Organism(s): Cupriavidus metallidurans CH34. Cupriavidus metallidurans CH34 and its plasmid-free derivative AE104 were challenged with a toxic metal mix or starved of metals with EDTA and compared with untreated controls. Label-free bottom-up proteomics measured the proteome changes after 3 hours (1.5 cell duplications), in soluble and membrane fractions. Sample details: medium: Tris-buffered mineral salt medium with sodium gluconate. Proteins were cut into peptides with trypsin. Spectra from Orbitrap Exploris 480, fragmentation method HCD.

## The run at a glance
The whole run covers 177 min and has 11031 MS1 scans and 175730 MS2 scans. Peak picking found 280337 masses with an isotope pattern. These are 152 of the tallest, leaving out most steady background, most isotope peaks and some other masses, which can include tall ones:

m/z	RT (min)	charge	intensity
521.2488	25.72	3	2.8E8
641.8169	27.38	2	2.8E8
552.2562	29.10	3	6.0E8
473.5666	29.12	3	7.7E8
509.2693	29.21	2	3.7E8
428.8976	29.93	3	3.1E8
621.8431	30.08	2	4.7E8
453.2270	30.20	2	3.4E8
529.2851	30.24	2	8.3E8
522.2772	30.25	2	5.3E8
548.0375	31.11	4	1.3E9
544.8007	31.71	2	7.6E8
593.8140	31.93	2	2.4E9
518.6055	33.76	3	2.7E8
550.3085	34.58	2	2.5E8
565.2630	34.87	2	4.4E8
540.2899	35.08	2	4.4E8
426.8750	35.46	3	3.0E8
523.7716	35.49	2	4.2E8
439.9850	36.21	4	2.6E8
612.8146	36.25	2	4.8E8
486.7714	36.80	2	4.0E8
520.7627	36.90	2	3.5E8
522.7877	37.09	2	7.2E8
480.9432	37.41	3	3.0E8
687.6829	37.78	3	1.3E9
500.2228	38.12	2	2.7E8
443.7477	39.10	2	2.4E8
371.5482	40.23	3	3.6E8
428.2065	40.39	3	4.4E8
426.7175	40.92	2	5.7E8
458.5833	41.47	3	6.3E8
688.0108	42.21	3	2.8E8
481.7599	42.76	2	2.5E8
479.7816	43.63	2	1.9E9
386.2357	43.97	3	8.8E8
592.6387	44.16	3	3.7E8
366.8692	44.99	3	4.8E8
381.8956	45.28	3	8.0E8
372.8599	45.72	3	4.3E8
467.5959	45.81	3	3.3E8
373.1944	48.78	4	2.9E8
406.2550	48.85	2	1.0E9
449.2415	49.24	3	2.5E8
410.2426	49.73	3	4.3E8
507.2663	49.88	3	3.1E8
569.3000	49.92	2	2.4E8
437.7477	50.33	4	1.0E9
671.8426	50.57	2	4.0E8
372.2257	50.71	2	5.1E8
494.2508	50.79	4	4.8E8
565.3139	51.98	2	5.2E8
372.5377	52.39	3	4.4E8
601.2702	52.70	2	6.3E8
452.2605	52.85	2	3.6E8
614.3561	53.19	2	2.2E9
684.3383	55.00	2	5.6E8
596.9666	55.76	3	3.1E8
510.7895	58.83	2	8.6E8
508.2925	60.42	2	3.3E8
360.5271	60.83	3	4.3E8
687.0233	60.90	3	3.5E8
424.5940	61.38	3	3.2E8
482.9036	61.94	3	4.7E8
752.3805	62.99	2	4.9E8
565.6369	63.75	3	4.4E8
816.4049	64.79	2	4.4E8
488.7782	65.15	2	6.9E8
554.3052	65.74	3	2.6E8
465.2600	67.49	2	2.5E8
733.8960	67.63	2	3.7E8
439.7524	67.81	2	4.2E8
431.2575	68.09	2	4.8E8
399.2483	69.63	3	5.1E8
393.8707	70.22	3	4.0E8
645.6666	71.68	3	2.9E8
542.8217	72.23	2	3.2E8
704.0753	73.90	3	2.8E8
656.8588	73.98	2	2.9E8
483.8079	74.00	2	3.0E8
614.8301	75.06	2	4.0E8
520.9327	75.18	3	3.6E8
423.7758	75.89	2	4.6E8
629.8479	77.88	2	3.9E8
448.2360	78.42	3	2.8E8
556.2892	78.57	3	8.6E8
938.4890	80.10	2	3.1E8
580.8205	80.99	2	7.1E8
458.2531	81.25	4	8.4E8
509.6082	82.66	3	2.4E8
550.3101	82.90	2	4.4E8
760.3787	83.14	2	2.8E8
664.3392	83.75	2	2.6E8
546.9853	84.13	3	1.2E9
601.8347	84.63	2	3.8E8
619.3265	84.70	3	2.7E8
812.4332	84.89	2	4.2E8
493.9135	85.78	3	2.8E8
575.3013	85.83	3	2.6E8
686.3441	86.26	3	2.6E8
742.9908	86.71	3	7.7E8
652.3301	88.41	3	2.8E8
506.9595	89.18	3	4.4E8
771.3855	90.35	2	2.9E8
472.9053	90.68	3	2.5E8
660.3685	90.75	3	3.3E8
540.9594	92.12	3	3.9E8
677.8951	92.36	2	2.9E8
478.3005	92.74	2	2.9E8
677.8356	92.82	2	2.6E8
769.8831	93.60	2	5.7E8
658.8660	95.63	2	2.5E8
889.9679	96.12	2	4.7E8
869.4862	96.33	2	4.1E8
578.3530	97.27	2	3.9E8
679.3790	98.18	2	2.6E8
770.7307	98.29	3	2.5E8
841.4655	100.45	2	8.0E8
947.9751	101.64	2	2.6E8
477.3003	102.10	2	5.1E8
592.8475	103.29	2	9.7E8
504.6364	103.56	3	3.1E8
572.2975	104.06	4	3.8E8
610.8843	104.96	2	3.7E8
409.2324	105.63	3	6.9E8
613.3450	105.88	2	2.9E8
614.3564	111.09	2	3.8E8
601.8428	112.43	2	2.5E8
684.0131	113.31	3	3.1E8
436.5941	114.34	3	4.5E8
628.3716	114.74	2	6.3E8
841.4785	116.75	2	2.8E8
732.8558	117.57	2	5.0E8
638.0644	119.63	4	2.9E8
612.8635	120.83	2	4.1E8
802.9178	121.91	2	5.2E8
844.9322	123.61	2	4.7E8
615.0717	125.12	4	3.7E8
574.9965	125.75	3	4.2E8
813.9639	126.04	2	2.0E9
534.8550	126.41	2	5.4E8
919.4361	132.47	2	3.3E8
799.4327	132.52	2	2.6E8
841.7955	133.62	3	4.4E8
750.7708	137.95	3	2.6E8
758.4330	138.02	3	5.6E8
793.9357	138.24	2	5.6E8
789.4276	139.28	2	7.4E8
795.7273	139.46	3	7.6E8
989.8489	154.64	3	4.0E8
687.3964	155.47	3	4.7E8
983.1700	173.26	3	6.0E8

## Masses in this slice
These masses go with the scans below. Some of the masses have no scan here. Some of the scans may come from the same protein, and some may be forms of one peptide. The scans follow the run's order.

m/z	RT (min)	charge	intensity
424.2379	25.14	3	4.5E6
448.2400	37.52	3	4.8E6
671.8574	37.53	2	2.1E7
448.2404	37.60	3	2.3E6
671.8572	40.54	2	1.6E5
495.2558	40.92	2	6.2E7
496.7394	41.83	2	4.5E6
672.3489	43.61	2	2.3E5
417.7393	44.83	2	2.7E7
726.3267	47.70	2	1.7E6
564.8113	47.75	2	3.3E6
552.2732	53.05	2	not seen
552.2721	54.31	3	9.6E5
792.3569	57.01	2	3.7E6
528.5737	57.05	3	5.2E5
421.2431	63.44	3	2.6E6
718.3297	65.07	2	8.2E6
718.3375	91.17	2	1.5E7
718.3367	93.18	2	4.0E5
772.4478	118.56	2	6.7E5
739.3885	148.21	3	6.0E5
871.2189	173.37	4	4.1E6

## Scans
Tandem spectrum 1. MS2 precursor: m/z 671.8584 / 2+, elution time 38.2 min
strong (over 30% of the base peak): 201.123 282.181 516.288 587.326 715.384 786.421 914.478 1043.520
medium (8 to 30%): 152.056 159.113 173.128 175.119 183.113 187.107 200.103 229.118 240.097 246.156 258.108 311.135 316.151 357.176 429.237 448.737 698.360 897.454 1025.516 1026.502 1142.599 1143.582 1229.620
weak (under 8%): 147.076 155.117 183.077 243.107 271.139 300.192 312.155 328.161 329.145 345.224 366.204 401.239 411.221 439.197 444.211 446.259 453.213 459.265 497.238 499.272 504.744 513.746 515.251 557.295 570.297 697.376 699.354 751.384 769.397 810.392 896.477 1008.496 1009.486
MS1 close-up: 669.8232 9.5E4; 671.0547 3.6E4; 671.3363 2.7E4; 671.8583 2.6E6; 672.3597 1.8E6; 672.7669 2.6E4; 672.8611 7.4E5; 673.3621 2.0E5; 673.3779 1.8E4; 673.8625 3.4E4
Hits: {"LSVEQAQAGNVAR": "99%"}
Source protein: Transaldolase (tal, Q1LLK8)
Interpreted peaks: 175.119 (y_1+), 246.156 (y_2+), 345.224 (y_3+), 459.265 (y_4+), 516.288 (y_5+), 587.326 (y_6+), 715.384 (y_7+), 786.421 (y_8+), 914.478 (y_9+), 1043.520 (y_10+), 1142.599 (y_11+), 1229.620 (y_12+), 201.123 (b_2+), 300.192 (b_3+), 429.237 (b_4+), 557.295 (b_5+), 570.297 (y_6-NH3+), 698.360 (y_7-NH3+), 769.397 (y_8-NH3+), 897.454 (y_9-NH3+), 1025.516 (y_10-H2O+), 1026.502 (y_10-NH3+), 513.746 (y_10-NH3++), 183.113 (b_2-H2O+), 282.181 (b_3-H2O+), 411.221 (b_4-H2O+), 810.392 (b_8-NH3+), 173.128 (a_2+), 401.239 (a_4+), 159.113 (SV-CO internal), 187.107 (SV internal), 200.103 (QA internal), 229.118 (VE internal), 240.097 (EQ-H2O internal), 243.107 (AGN internal), 258.108 (EQ internal), 271.139 (AQA internal), 311.135 (EQA-H2O internal), 316.151 (SVE internal), 328.161 (QAQ internal), 329.145 (EQA internal), 357.176 (VEQ internal), 444.211 (SVEQ internal)

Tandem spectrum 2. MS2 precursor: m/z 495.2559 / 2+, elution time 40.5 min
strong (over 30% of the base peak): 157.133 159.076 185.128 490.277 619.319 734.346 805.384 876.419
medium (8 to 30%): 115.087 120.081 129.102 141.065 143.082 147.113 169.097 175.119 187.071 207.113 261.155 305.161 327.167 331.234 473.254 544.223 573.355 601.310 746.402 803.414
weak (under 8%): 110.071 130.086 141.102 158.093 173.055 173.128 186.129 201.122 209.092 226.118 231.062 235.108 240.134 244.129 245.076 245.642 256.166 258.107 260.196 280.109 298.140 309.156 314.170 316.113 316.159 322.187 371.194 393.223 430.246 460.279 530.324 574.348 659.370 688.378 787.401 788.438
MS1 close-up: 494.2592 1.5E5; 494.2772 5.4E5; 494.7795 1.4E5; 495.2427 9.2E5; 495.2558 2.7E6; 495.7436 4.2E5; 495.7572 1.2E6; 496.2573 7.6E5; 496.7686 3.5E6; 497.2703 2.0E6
Hits: {"IAADEPAFR": "99%"}
Source protein: Transaldolase (tal, Q1LLK8)
Interpreted peaks: 175.119 (y_1+), 322.187 (y_2+), 393.223 (y_3+), 490.277 (y_4+), 245.642 (y_4++), 619.319 (y_5+), 734.346 (y_6+), 805.384 (y_7+), 876.419 (y_8+), 185.128 (b_2+), 256.166 (b_3+), 371.194 (b_4+), 158.093 (y_1-NH3+), 305.161 (y_2-NH3+), 473.254 (y_4-NH3+), 601.310 (y_5-H2O+), 157.133 (a_2+), 115.087 (AA-CO internal), 141.102 (PA-CO internal), 143.082 (AA internal), 159.076 (AD-CO internal), 169.097 (PA internal), 187.071 (AD internal), 245.076 (DE internal), 258.107 (AAD internal), 298.140 (EPA internal), 316.113 (ADE internal), 120.081 (imm F)

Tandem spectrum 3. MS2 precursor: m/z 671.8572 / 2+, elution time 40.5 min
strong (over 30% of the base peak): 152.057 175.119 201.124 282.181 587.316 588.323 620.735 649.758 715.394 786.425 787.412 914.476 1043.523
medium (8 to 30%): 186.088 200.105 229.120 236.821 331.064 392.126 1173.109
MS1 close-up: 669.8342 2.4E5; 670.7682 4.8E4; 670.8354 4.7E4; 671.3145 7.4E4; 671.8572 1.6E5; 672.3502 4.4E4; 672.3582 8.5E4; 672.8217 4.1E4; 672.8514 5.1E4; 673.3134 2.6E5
Same precursor as scan 1, but 2 min later. Recurring here: that scan's b_2+, y_1+, y_6+, y_7+, y_8+, y_9+ and y_10+.
Hits: {"LSVEQAQAGNVAR": "99%"}
Source protein: Transaldolase (tal, Q1LLK8)
Interpreted peaks: 175.119 (y_1+), 587.316 (y_6+), 715.394 (y_7+), 786.425 (y_8+), 914.476 (y_9+), 1043.523 (y_10+), 201.124 (b_2+), 282.181 (b_3-H2O+), 200.105 (QA internal), 229.120 (VE internal)

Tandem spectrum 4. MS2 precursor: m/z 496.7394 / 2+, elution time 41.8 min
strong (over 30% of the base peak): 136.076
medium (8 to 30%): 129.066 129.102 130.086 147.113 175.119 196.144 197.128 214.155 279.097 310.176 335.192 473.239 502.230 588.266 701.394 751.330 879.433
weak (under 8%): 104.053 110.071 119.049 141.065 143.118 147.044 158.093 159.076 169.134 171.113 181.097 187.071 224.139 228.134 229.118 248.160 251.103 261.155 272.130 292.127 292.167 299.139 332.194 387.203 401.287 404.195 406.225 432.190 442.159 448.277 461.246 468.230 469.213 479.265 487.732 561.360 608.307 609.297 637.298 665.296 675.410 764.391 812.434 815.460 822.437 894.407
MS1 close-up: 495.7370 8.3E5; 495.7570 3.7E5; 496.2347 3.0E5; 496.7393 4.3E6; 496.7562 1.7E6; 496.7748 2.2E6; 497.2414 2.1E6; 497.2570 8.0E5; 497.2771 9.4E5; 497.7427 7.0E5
Hits: {"QIYDYYK": "99%"}
Source protein: Transaldolase (tal, Q1LLK8)
Interpreted peaks: 147.113 (y_1+), 310.176 (y_2+), 473.239 (y_3+), 588.266 (y_4+), 751.330 (y_5+), 129.102 (y_1-H2O+), 130.086 (y_1-NH3+), 292.167 (y_2-H2O+), 224.139 (b_2-H2O+), 387.203 (b_3-H2O+), 502.230 (b_4-H2O+), 665.296 (b_5-H2O+), 214.155 (a_2+), 487.732 (precursor-H2O++), 251.103 (YD-CO internal), 279.097 (YD internal), 442.159 (YDY internal), 136.076 (imm Y)
Looks chimeric with: LGM[Oxidation]NIISTK/2 at m/z 496.78, with 171.113 (b_2+), 248.160 (y_2+), 335.192 (y_3+), 432.190 (b_4+), 448.277 (y_4+), 561.360 (y_5+), 822.437 (y_7+)

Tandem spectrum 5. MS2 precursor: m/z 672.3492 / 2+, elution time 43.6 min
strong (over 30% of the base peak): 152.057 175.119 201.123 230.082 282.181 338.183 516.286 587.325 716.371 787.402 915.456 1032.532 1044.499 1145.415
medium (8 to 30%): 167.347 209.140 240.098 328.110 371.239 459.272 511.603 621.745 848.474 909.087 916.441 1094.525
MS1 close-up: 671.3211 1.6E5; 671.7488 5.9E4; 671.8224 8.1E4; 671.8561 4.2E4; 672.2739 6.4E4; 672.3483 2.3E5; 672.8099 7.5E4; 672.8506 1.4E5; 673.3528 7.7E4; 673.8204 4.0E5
Relative to scan 1, this peptide measures about 0.98 Da heavier. Shared peaks include scan 1's b_2+, y_1+, y_4+, y_5+ and y_6+. Shifted by that mass: scan 1's y_7+ to 716.371, y_8+ to 787.402, y_9+ to 915.456, y_10+ to 1044.499.
Hits: {"LSVEQAQ[Deamidated]AGNVAR": "99%"}
Source protein: Transaldolase (tal, Q1LLK8)
Interpreted peaks: 175.119 (y_1+), 459.272 (y_4+), 516.286 (y_5+), 587.325 (y_6+), 716.371 (y_7+), 787.402 (y_8+), 915.456 (y_9+), 1044.499 (y_10+), 201.123 (b_2+), 282.181 (b_3-H2O+)

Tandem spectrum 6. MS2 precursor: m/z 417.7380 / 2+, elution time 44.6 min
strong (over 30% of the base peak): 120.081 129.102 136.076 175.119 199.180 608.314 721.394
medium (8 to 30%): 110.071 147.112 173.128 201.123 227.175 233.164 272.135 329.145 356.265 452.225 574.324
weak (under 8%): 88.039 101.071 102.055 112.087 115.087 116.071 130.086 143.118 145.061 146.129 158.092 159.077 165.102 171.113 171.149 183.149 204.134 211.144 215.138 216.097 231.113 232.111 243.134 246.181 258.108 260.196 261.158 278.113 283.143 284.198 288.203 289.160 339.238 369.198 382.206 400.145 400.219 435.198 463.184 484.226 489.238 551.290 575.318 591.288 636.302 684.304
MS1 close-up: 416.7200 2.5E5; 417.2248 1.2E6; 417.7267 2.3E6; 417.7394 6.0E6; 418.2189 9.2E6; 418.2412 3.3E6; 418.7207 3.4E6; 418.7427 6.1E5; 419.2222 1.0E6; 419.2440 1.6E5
Hits: {"LFAADAVK": "90%"}
Source protein: Transaldolase (tal, Q1LLK8)
Interpreted peaks: 147.112 (y_1+), 246.181 (y_2+), 574.324 (y_6+), 721.394 (y_7+), 261.158 (b_2+), 129.102 (y_1-H2O+), 130.086 (y_1-NH3+), 233.164 (a_2+), 258.108 (AAD internal), 329.145 (AADA internal), 88.039 (imm D), 120.081 (imm F)

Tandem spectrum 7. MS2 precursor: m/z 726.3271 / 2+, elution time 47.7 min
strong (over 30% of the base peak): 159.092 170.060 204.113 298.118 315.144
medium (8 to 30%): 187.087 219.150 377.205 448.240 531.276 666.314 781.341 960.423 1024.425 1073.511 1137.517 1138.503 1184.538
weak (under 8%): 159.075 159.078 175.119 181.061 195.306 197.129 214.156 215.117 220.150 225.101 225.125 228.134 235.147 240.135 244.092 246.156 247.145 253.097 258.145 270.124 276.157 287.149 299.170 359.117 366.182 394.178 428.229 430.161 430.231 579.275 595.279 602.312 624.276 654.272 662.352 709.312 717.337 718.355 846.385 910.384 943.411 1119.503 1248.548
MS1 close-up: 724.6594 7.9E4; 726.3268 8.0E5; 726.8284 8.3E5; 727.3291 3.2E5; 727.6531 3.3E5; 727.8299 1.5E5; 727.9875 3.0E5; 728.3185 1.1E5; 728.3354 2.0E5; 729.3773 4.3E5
Hits: {"WQLNEDAM[Oxidation]ATEK": "99%"}
Source protein: Transaldolase (tal, Q1LLK8)
Interpreted peaks: 276.157 (y_2+), 377.205 (y_3+), 448.240 (y_4+), 595.279 (y_5+), 666.314 (y_6+), 781.341 (y_7+), 910.384 (y_8+), 1024.425 (y_9+), 1137.517 (y_10+), 315.144 (b_2+), 428.229 (b_3+), 258.145 (y_2-H2O+), 430.231 (y_4-H2O+), 531.276 (y_5-CH4SO+), 602.312 (y_6-CH4SO+), 717.337 (y_7-CH4SO+), 846.385 (y_8-CH4SO+), 960.423 (y_9-CH4SO+), 1073.511 (y_10-CH4SO+), 1119.503 (y_10-H2O+), 1248.548 (y_11-NH3+), 624.276 (y_11-H2O++), 298.118 (b_2-NH3+), 287.149 (a_2+), 228.134 (LN internal), 244.092 (NE internal), 159.092 (imm W)

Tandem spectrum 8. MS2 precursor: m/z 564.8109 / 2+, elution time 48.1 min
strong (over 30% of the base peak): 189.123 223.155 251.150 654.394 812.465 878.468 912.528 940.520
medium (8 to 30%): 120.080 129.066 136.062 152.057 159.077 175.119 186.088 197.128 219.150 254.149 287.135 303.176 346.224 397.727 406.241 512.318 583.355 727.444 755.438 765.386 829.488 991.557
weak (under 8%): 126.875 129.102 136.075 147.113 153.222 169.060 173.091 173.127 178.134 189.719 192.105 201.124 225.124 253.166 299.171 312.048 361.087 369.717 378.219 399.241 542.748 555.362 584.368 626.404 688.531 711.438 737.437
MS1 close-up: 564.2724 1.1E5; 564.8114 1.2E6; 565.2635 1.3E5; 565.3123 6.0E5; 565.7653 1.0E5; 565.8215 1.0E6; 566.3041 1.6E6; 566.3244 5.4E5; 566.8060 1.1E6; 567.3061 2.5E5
Hits: {"HLIGLYEQR": "99%"}
Source protein: Transaldolase (tal, Q1LLK8)
Interpreted peaks: 175.119 (y_1+), 303.176 (y_2+), 765.386 (y_6+), 878.468 (y_7+), 991.557 (y_8+), 251.150 (b_2+), 346.224 (b_3-H2O+), 223.155 (a_2+), 136.075 (imm Y)

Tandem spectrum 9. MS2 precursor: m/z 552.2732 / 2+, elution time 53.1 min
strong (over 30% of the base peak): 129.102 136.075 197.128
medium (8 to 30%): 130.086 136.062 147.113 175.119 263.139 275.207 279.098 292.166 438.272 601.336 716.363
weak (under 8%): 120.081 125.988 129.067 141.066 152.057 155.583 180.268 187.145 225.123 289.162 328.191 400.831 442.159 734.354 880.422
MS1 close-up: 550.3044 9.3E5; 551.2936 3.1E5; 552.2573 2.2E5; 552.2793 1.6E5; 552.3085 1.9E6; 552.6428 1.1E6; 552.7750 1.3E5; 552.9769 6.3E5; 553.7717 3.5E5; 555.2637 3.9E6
Hits: {"[Gln->pyro-Glu]-QIYDYYKK": "98%"}
Source protein: Transaldolase (tal, Q1LLK8)
Interpreted peaks: 147.113 (y_1+), 275.207 (y_2+), 438.272 (y_3+), 601.336 (y_4+), 716.363 (y_5+), 225.123 (b_2+), 129.102 (y_1-H2O+), 130.086 (y_1-NH3+), 197.128 (a_2+), 279.098 (YD internal), 292.166 (YK internal), 442.159 (YDY internal), 136.075 (imm Y)

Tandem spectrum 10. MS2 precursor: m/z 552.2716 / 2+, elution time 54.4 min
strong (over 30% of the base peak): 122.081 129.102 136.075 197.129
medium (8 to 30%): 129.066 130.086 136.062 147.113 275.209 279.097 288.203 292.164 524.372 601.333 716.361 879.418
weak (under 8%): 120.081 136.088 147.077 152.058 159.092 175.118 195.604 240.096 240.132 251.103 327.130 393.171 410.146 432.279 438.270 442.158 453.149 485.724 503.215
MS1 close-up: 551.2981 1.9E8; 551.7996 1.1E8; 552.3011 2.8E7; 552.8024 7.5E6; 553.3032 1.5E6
Same precursor as scan 9. The peaks in common include scan 9's y_1+, y_2+, y_3+, y_4+ and y_5+.
Hits: {"[Gln->pyro-Glu]-QIYDYYKK": "95%"}
Source protein: Transaldolase (tal, Q1LLK8)
Interpreted peaks: 147.113 (y_1+), 275.209 (y_2+), 438.270 (y_3+), 601.333 (y_4+), 716.361 (y_5+), 879.418 (y_6+), 503.215 (b_4+), 129.102 (y_1-H2O+), 130.086 (y_1-NH3+), 197.129 (a_2+), 251.103 (YD-CO internal), 279.097 (YD internal), 292.164 (YK internal), 442.158 (YDY internal), 136.075 (imm Y)

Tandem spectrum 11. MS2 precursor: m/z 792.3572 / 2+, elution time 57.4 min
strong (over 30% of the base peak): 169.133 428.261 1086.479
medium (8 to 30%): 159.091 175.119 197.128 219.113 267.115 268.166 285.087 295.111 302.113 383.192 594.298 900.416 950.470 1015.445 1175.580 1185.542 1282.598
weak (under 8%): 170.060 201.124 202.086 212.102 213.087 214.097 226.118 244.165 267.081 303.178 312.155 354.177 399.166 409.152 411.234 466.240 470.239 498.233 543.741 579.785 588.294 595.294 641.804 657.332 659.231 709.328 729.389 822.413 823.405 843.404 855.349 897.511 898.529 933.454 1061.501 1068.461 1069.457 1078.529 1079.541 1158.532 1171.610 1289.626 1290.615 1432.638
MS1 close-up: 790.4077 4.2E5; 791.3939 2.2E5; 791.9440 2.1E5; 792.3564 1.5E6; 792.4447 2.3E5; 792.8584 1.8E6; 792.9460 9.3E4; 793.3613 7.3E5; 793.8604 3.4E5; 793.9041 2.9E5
Hits: {"WDPVAN[Deamidated]GGENDPGVR": "99%"}
Source protein: Transaldolase (tal, Q1LLK8)
Interpreted peaks: 175.119 (y_1+), 428.261 (y_4+), 657.332 (y_6+), 843.404 (y_8+), 900.416 (y_9+), 1015.445 (y_10+), 1086.479 (y_11+), 543.741 (y_11++), 1185.542 (y_12+), 1282.598 (y_13+), 641.804 (y_13++), 302.113 (b_2+), 399.166 (b_3+), 498.233 (b_4+), 411.234 (y_4-NH3+), 1068.461 (y_11-H2O+), 1069.457 (y_11-NH3+), 470.239 (a_4+), 169.133 (PV-CO internal), 197.128 (PV internal), 213.087 (DP internal), 268.166 (PVA internal), 312.155 (DPV internal), 383.192 (DPVA internal), 159.091 (imm W)

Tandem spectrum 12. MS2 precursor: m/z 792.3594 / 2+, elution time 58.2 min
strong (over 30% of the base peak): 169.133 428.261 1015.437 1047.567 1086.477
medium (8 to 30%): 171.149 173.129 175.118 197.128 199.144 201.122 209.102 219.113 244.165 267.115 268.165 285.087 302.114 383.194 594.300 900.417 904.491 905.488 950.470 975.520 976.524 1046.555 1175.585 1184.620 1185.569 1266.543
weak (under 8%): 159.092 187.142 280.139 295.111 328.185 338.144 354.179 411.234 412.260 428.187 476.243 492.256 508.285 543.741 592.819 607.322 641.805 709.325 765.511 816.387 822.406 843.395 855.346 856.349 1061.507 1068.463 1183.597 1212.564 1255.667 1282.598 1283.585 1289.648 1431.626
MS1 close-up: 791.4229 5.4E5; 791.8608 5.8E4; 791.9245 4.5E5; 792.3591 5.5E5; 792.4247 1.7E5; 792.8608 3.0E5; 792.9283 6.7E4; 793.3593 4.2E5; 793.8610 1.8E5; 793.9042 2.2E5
The same precursor as scan 11. The peaks in common include scan 11's y_4+, y_8+, y_9+, y_10+, y_11+, y_11++, y_13+ and y_13++.
Hits: {"WDPVAN[Deamidated]GGENDPGVR": "99%"}
Source protein: Transaldolase (tal, Q1LLK8)
Interpreted peaks: 175.118 (y_1+), 428.261 (y_4+), 843.395 (y_8+), 900.417 (y_9+), 1015.437 (y_10+), 1086.477 (y_11+), 543.741 (y_11++), 1282.598 (y_13+), 641.805 (y_13++), 302.114 (b_2+), 411.234 (y_4-NH3+), 1068.463 (y_11-H2O+), 268.165 (PVA internal), 383.194 (DPVA internal), 159.092 (imm W)

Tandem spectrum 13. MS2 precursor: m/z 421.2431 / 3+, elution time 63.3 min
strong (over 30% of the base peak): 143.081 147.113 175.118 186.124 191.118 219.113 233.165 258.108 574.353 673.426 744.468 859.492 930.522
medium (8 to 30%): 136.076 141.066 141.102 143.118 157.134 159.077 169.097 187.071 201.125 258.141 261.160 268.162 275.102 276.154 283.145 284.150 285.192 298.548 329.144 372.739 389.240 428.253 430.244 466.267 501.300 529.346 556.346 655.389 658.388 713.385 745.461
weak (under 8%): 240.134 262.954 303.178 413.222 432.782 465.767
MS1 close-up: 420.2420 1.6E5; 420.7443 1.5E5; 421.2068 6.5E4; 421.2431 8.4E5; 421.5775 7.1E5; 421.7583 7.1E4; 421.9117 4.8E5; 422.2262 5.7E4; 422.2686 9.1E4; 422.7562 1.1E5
Compared with scan 6, this peptide measures about 427.25 Da heavier. Recurring here: that scan's b_2+ and y_1+. Shifted by that mass: that scan's y_2+ to 673.426 (y_5+ here).
Hits: {"LFAADAVK[Carbamidomethyl]LEK": "90%"}
Source protein: Transaldolase (tal, Q1LLK8)
Interpreted peaks: 147.113 (y_1+), 276.154 (y_2+), 389.240 (y_3+), 574.353 (y_4+), 673.426 (y_5+), 744.468 (y_6+), 372.739 (y_6++), 859.492 (y_7+), 430.244 (y_7++), 930.522 (y_8+), 465.767 (y_8++), 261.160 (b_2+), 258.141 (y_2-H2O+), 556.346 (y_4-H2O+), 233.165 (a_2+), 258.108 (AAD internal), 329.144 (AADA internal), 428.253 (K[Carbamidomethyl]LE internal)

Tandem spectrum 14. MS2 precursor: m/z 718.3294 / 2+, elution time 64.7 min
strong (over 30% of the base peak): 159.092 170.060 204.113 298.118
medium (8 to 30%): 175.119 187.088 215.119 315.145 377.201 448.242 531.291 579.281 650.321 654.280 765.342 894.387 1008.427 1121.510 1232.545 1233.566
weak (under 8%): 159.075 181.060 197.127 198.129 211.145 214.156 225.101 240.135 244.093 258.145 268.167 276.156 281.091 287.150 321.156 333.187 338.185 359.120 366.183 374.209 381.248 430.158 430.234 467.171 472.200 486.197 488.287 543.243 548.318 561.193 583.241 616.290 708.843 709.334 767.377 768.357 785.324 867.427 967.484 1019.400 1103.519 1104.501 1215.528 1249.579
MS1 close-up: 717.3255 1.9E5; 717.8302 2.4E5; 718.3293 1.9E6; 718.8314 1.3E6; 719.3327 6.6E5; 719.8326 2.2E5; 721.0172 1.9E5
Compared with scan 7, the neutral mass is about 16.00 Da lighter. Recurring here: that scan's b_2+, y_2+, y_3+ and y_4+. Shifted by that mass: that scan's y_5+ to 579.281, y_6+ to 650.321, y_7+ to 765.342, y_8+ to 894.387, y_9+ to 1008.427.
Hits: {"WQLNEDAMATEK": "99%"}
Source protein: Transaldolase (tal, Q1LLK8)
Interpreted peaks: 276.156 (y_2+), 377.201 (y_3+), 448.242 (y_4+), 579.281 (y_5+), 650.321 (y_6+), 765.342 (y_7+), 894.387 (y_8+), 1008.427 (y_9+), 1121.510 (y_10+), 1249.579 (y_11+), 315.145 (b_2+), 258.145 (y_2-H2O+), 430.234 (y_4-H2O+), 1103.519 (y_10-H2O+), 1104.501 (y_10-NH3+), 1232.545 (y_11-NH3+), 616.290 (y_11-H2O++), 298.118 (b_2-NH3+), 654.280 (b_5-NH3+), 287.150 (a_2+), 709.334 (precursor-H2O++), 244.093 (NE internal), 359.120 (NED internal), 430.158 (NEDA internal), 159.092 (imm W)

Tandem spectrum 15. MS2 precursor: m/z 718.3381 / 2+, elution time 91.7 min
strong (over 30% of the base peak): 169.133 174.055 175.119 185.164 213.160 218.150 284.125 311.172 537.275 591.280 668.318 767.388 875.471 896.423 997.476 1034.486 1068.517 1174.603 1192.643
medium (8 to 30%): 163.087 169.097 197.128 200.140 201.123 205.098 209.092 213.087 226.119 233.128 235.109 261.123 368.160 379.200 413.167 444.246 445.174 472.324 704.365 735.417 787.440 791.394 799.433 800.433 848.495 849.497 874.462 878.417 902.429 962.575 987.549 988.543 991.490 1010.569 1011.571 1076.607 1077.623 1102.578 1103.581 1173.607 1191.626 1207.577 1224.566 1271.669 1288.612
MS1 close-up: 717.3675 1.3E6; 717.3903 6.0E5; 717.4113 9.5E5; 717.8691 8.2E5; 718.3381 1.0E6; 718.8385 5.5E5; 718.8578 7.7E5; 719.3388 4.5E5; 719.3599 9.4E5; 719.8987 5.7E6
Hits: {"FGYATEVMGASFR": "99%"}
Source protein: Transaldolase (tal, Q1LLK8)
Interpreted peaks: 175.119 (y_1+), 537.275 (y_5+), 668.318 (y_6+), 767.388 (y_7+), 896.423 (y_8+), 997.476 (y_9+), 1068.517 (y_10+), 1288.612 (y_12+), 205.098 (b_2+), 368.160 (b_3+), 878.417 (y_8-H2O+)
Looks chimeric with: YPADLSEADLLAR/2 at m/z 717.37, with 261.123 (b_2+), 472.324 (y_4+), 874.462 (y_8+), 987.549 (y_9+), 1102.578 (y_10+), 1173.607 (y_11+)

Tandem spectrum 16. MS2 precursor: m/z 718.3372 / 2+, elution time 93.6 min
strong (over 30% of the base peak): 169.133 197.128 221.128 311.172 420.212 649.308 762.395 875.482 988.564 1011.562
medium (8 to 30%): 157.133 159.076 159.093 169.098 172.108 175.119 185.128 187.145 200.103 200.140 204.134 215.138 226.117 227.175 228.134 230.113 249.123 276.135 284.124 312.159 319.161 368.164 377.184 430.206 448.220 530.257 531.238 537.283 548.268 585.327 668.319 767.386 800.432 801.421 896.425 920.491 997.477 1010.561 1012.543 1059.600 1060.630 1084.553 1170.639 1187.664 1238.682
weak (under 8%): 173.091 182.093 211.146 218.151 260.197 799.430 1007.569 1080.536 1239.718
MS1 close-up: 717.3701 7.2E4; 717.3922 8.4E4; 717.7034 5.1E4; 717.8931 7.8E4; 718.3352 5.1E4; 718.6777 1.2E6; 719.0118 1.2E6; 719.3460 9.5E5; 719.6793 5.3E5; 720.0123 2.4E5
Same precursor as scan 15, but 2 min later. Recurring here: scan 15's b_3+, y_1+, y_5+, y_6+, y_7+, y_8+ and y_9+.
Hits: {"FGYATEVMGASFR": "90%"}
Source protein: Transaldolase (tal, Q1LLK8)
Interpreted peaks: 175.119 (y_1+), 537.283 (y_5+), 668.319 (y_6+), 767.386 (y_7+), 896.425 (y_8+), 997.477 (y_9+), 368.164 (b_3+)

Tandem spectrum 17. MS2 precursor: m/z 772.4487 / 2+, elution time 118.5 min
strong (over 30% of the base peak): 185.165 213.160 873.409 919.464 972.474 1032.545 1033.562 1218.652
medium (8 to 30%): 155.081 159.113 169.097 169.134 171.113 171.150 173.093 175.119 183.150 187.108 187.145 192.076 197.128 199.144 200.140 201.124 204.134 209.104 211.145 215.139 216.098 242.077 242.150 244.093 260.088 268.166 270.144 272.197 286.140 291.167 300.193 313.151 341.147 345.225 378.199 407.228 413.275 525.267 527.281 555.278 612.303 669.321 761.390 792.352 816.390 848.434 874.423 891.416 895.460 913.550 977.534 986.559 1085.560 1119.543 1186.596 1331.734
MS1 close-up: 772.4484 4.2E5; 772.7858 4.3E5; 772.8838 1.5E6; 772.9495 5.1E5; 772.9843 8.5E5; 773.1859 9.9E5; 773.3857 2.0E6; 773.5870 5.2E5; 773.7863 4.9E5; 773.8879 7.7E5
Hits: {"VLIK[Carboxymethyl]IASTWEGIR": "75%"}
Source protein: Transaldolase (tal, Q1LLK8), if the peptide is right
Interpreted peaks: 175.119 (y_1+), 345.225 (y_3+), 761.390 (y_6+), 848.434 (y_7+), 919.464 (y_8+), 1032.545 (y_9+), 1218.652 (y_10+), 1331.734 (y_11+), 213.160 (b_2+), 185.165 (a_2+), 413.275 (LIK[Carboxymethyl] internal)

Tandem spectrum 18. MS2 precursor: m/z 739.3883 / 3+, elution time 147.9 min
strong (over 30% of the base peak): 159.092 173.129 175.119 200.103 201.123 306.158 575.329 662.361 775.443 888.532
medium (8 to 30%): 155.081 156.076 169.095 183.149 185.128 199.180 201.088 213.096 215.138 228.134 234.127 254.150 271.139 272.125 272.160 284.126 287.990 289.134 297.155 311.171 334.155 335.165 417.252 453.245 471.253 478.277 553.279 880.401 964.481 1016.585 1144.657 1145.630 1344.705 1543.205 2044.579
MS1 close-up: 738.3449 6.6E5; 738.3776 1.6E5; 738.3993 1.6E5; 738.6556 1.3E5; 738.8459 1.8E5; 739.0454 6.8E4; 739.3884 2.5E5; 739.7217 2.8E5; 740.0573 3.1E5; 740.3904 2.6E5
Hits: {"SLAQAVAC[Carbamidomethyl]AEAGAQLISPFVGR": "99%"}
Source protein: Transaldolase (tal, Q1LLK8)
Interpreted peaks: 175.119 (y_1+), 478.277 (y_4+), 575.329 (y_5+), 662.361 (y_6+), 775.443 (y_7+), 888.532 (y_8+), 1016.585 (y_9+), 1144.657 (y_11+), 201.123 (b_2+), 272.160 (b_3+), 471.253 (b_5+), 964.481 (y_19-NH3++), 254.150 (b_3-H2O+), 453.245 (b_5-H2O+), 173.129 (a_2+), 185.128 (LA internal), 200.103 (AQ internal), 201.088 (AE internal), 271.139 (AQA internal), 272.125 (AEA internal)

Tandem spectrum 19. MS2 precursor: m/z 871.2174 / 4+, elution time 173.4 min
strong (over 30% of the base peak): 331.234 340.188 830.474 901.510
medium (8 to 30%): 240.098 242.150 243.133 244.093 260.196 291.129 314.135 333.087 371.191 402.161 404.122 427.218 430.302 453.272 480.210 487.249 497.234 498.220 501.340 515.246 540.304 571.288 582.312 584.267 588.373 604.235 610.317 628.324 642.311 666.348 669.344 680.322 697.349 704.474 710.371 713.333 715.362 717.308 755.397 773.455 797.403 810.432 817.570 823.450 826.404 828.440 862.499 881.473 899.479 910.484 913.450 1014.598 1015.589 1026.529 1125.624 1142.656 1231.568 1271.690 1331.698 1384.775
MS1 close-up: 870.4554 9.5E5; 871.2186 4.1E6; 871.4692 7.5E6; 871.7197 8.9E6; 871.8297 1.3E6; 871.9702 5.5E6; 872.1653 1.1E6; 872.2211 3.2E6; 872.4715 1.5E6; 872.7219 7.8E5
Hits: {"GTDQILSLAGC[Carbamidomethyl]DLLTISPELLEQLAGGQSAVALK": "99%"}
Source protein: Transaldolase (tal, Q1LLK8)
Interpreted peaks: 260.196 (y_2+), 331.234 (y_3+), 430.302 (y_4+), 501.340 (y_5+), 588.373 (y_6+), 773.455 (y_8+), 830.474 (y_9+), 901.510 (y_10+), 1014.598 (y_11+), 1142.656 (y_12+), 1271.690 (y_13+), 1384.775 (y_14+), 862.499 (y_17++), 402.161 (b_4+), 515.246 (b_5+), 628.324 (b_6+), 715.362 (b_7+), 828.440 (b_8+), 899.479 (b_9+), 1231.568 (b_12+), 1125.624 (y_12-NH3+), 497.234 (b_5-H2O+), 498.220 (b_5-NH3+), 610.317 (b_6-H2O+), 697.349 (b_7-H2O+), 810.432 (b_8-H2O+), 881.473 (b_9-H2O+), 487.249 (a_5+), 242.150 (QI internal), 243.133 (EL internal), 244.093 (DQ internal), 314.135 (SPE internal), 333.087 (GC[Carbamidomethyl]D internal), 340.188 (PEL internal), 371.191 (LEQ internal), 404.122 (AGC[Carbamidomethyl]D internal), 427.218 (ISPE internal), 453.272 (PELL internal), 582.312 (PELLE internal), 710.371 (PELLEQ internal)

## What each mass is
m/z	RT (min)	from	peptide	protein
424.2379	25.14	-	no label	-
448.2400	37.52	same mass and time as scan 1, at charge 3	LSVEQAQAGNVAR	tal
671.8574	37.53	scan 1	LSVEQAQAGNVAR	tal
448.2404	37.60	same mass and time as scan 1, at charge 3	LSVEQAQAGNVAR	tal
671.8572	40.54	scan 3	LSVEQAQAGNVAR	tal
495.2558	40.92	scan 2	IAADEPAFR	tal
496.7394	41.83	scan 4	QIYDYYK	tal
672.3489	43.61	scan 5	LSVEQAQ[Deamidated]AGNVAR	tal
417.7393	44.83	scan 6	LFAADAVK	tal
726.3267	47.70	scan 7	WQLNEDAM[Oxidation]ATEK	tal
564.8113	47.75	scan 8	HLIGLYEQR	tal
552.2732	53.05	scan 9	[Gln->pyro-Glu]-QIYDYYKK	tal
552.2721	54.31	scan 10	[Gln->pyro-Glu]-QIYDYYKK	tal
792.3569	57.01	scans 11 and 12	WDPVAN[Deamidated]GGENDPGVR	tal
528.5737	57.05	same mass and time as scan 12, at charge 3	WDPVAN[Deamidated]GGENDPGVR	tal
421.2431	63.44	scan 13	LFAADAVK[Carbamidomethyl]LEK	tal
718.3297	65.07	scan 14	WQLNEDAMATEK	tal
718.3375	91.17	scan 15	FGYATEVMGASFR	tal
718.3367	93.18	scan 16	FGYATEVMGASFR	tal
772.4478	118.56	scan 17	VLIK[Carboxymethyl]IASTWEGIR (uncertain)	tal, if the peptide is right
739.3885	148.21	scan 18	SLAQAVAC[Carbamidomethyl]AEAGAQLISPFVGR	tal
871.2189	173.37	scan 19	GTDQILSLAGC[Carbamidomethyl]DLLTISPELLEQLAGGQSAVALK	tal

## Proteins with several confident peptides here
- Scans 1, 2, 3, 4, 5, 6, 7, 8, 9, 10, 11, 12, 13, 14, 15, 16, 18 and 19: 12 peptides of Transaldolase (tal, Q1LLK8). These scans cover residues 108-116, 154-175, 188-202, 206-294 and 301-311 of its 318 residues. Scan 17 may belong here too.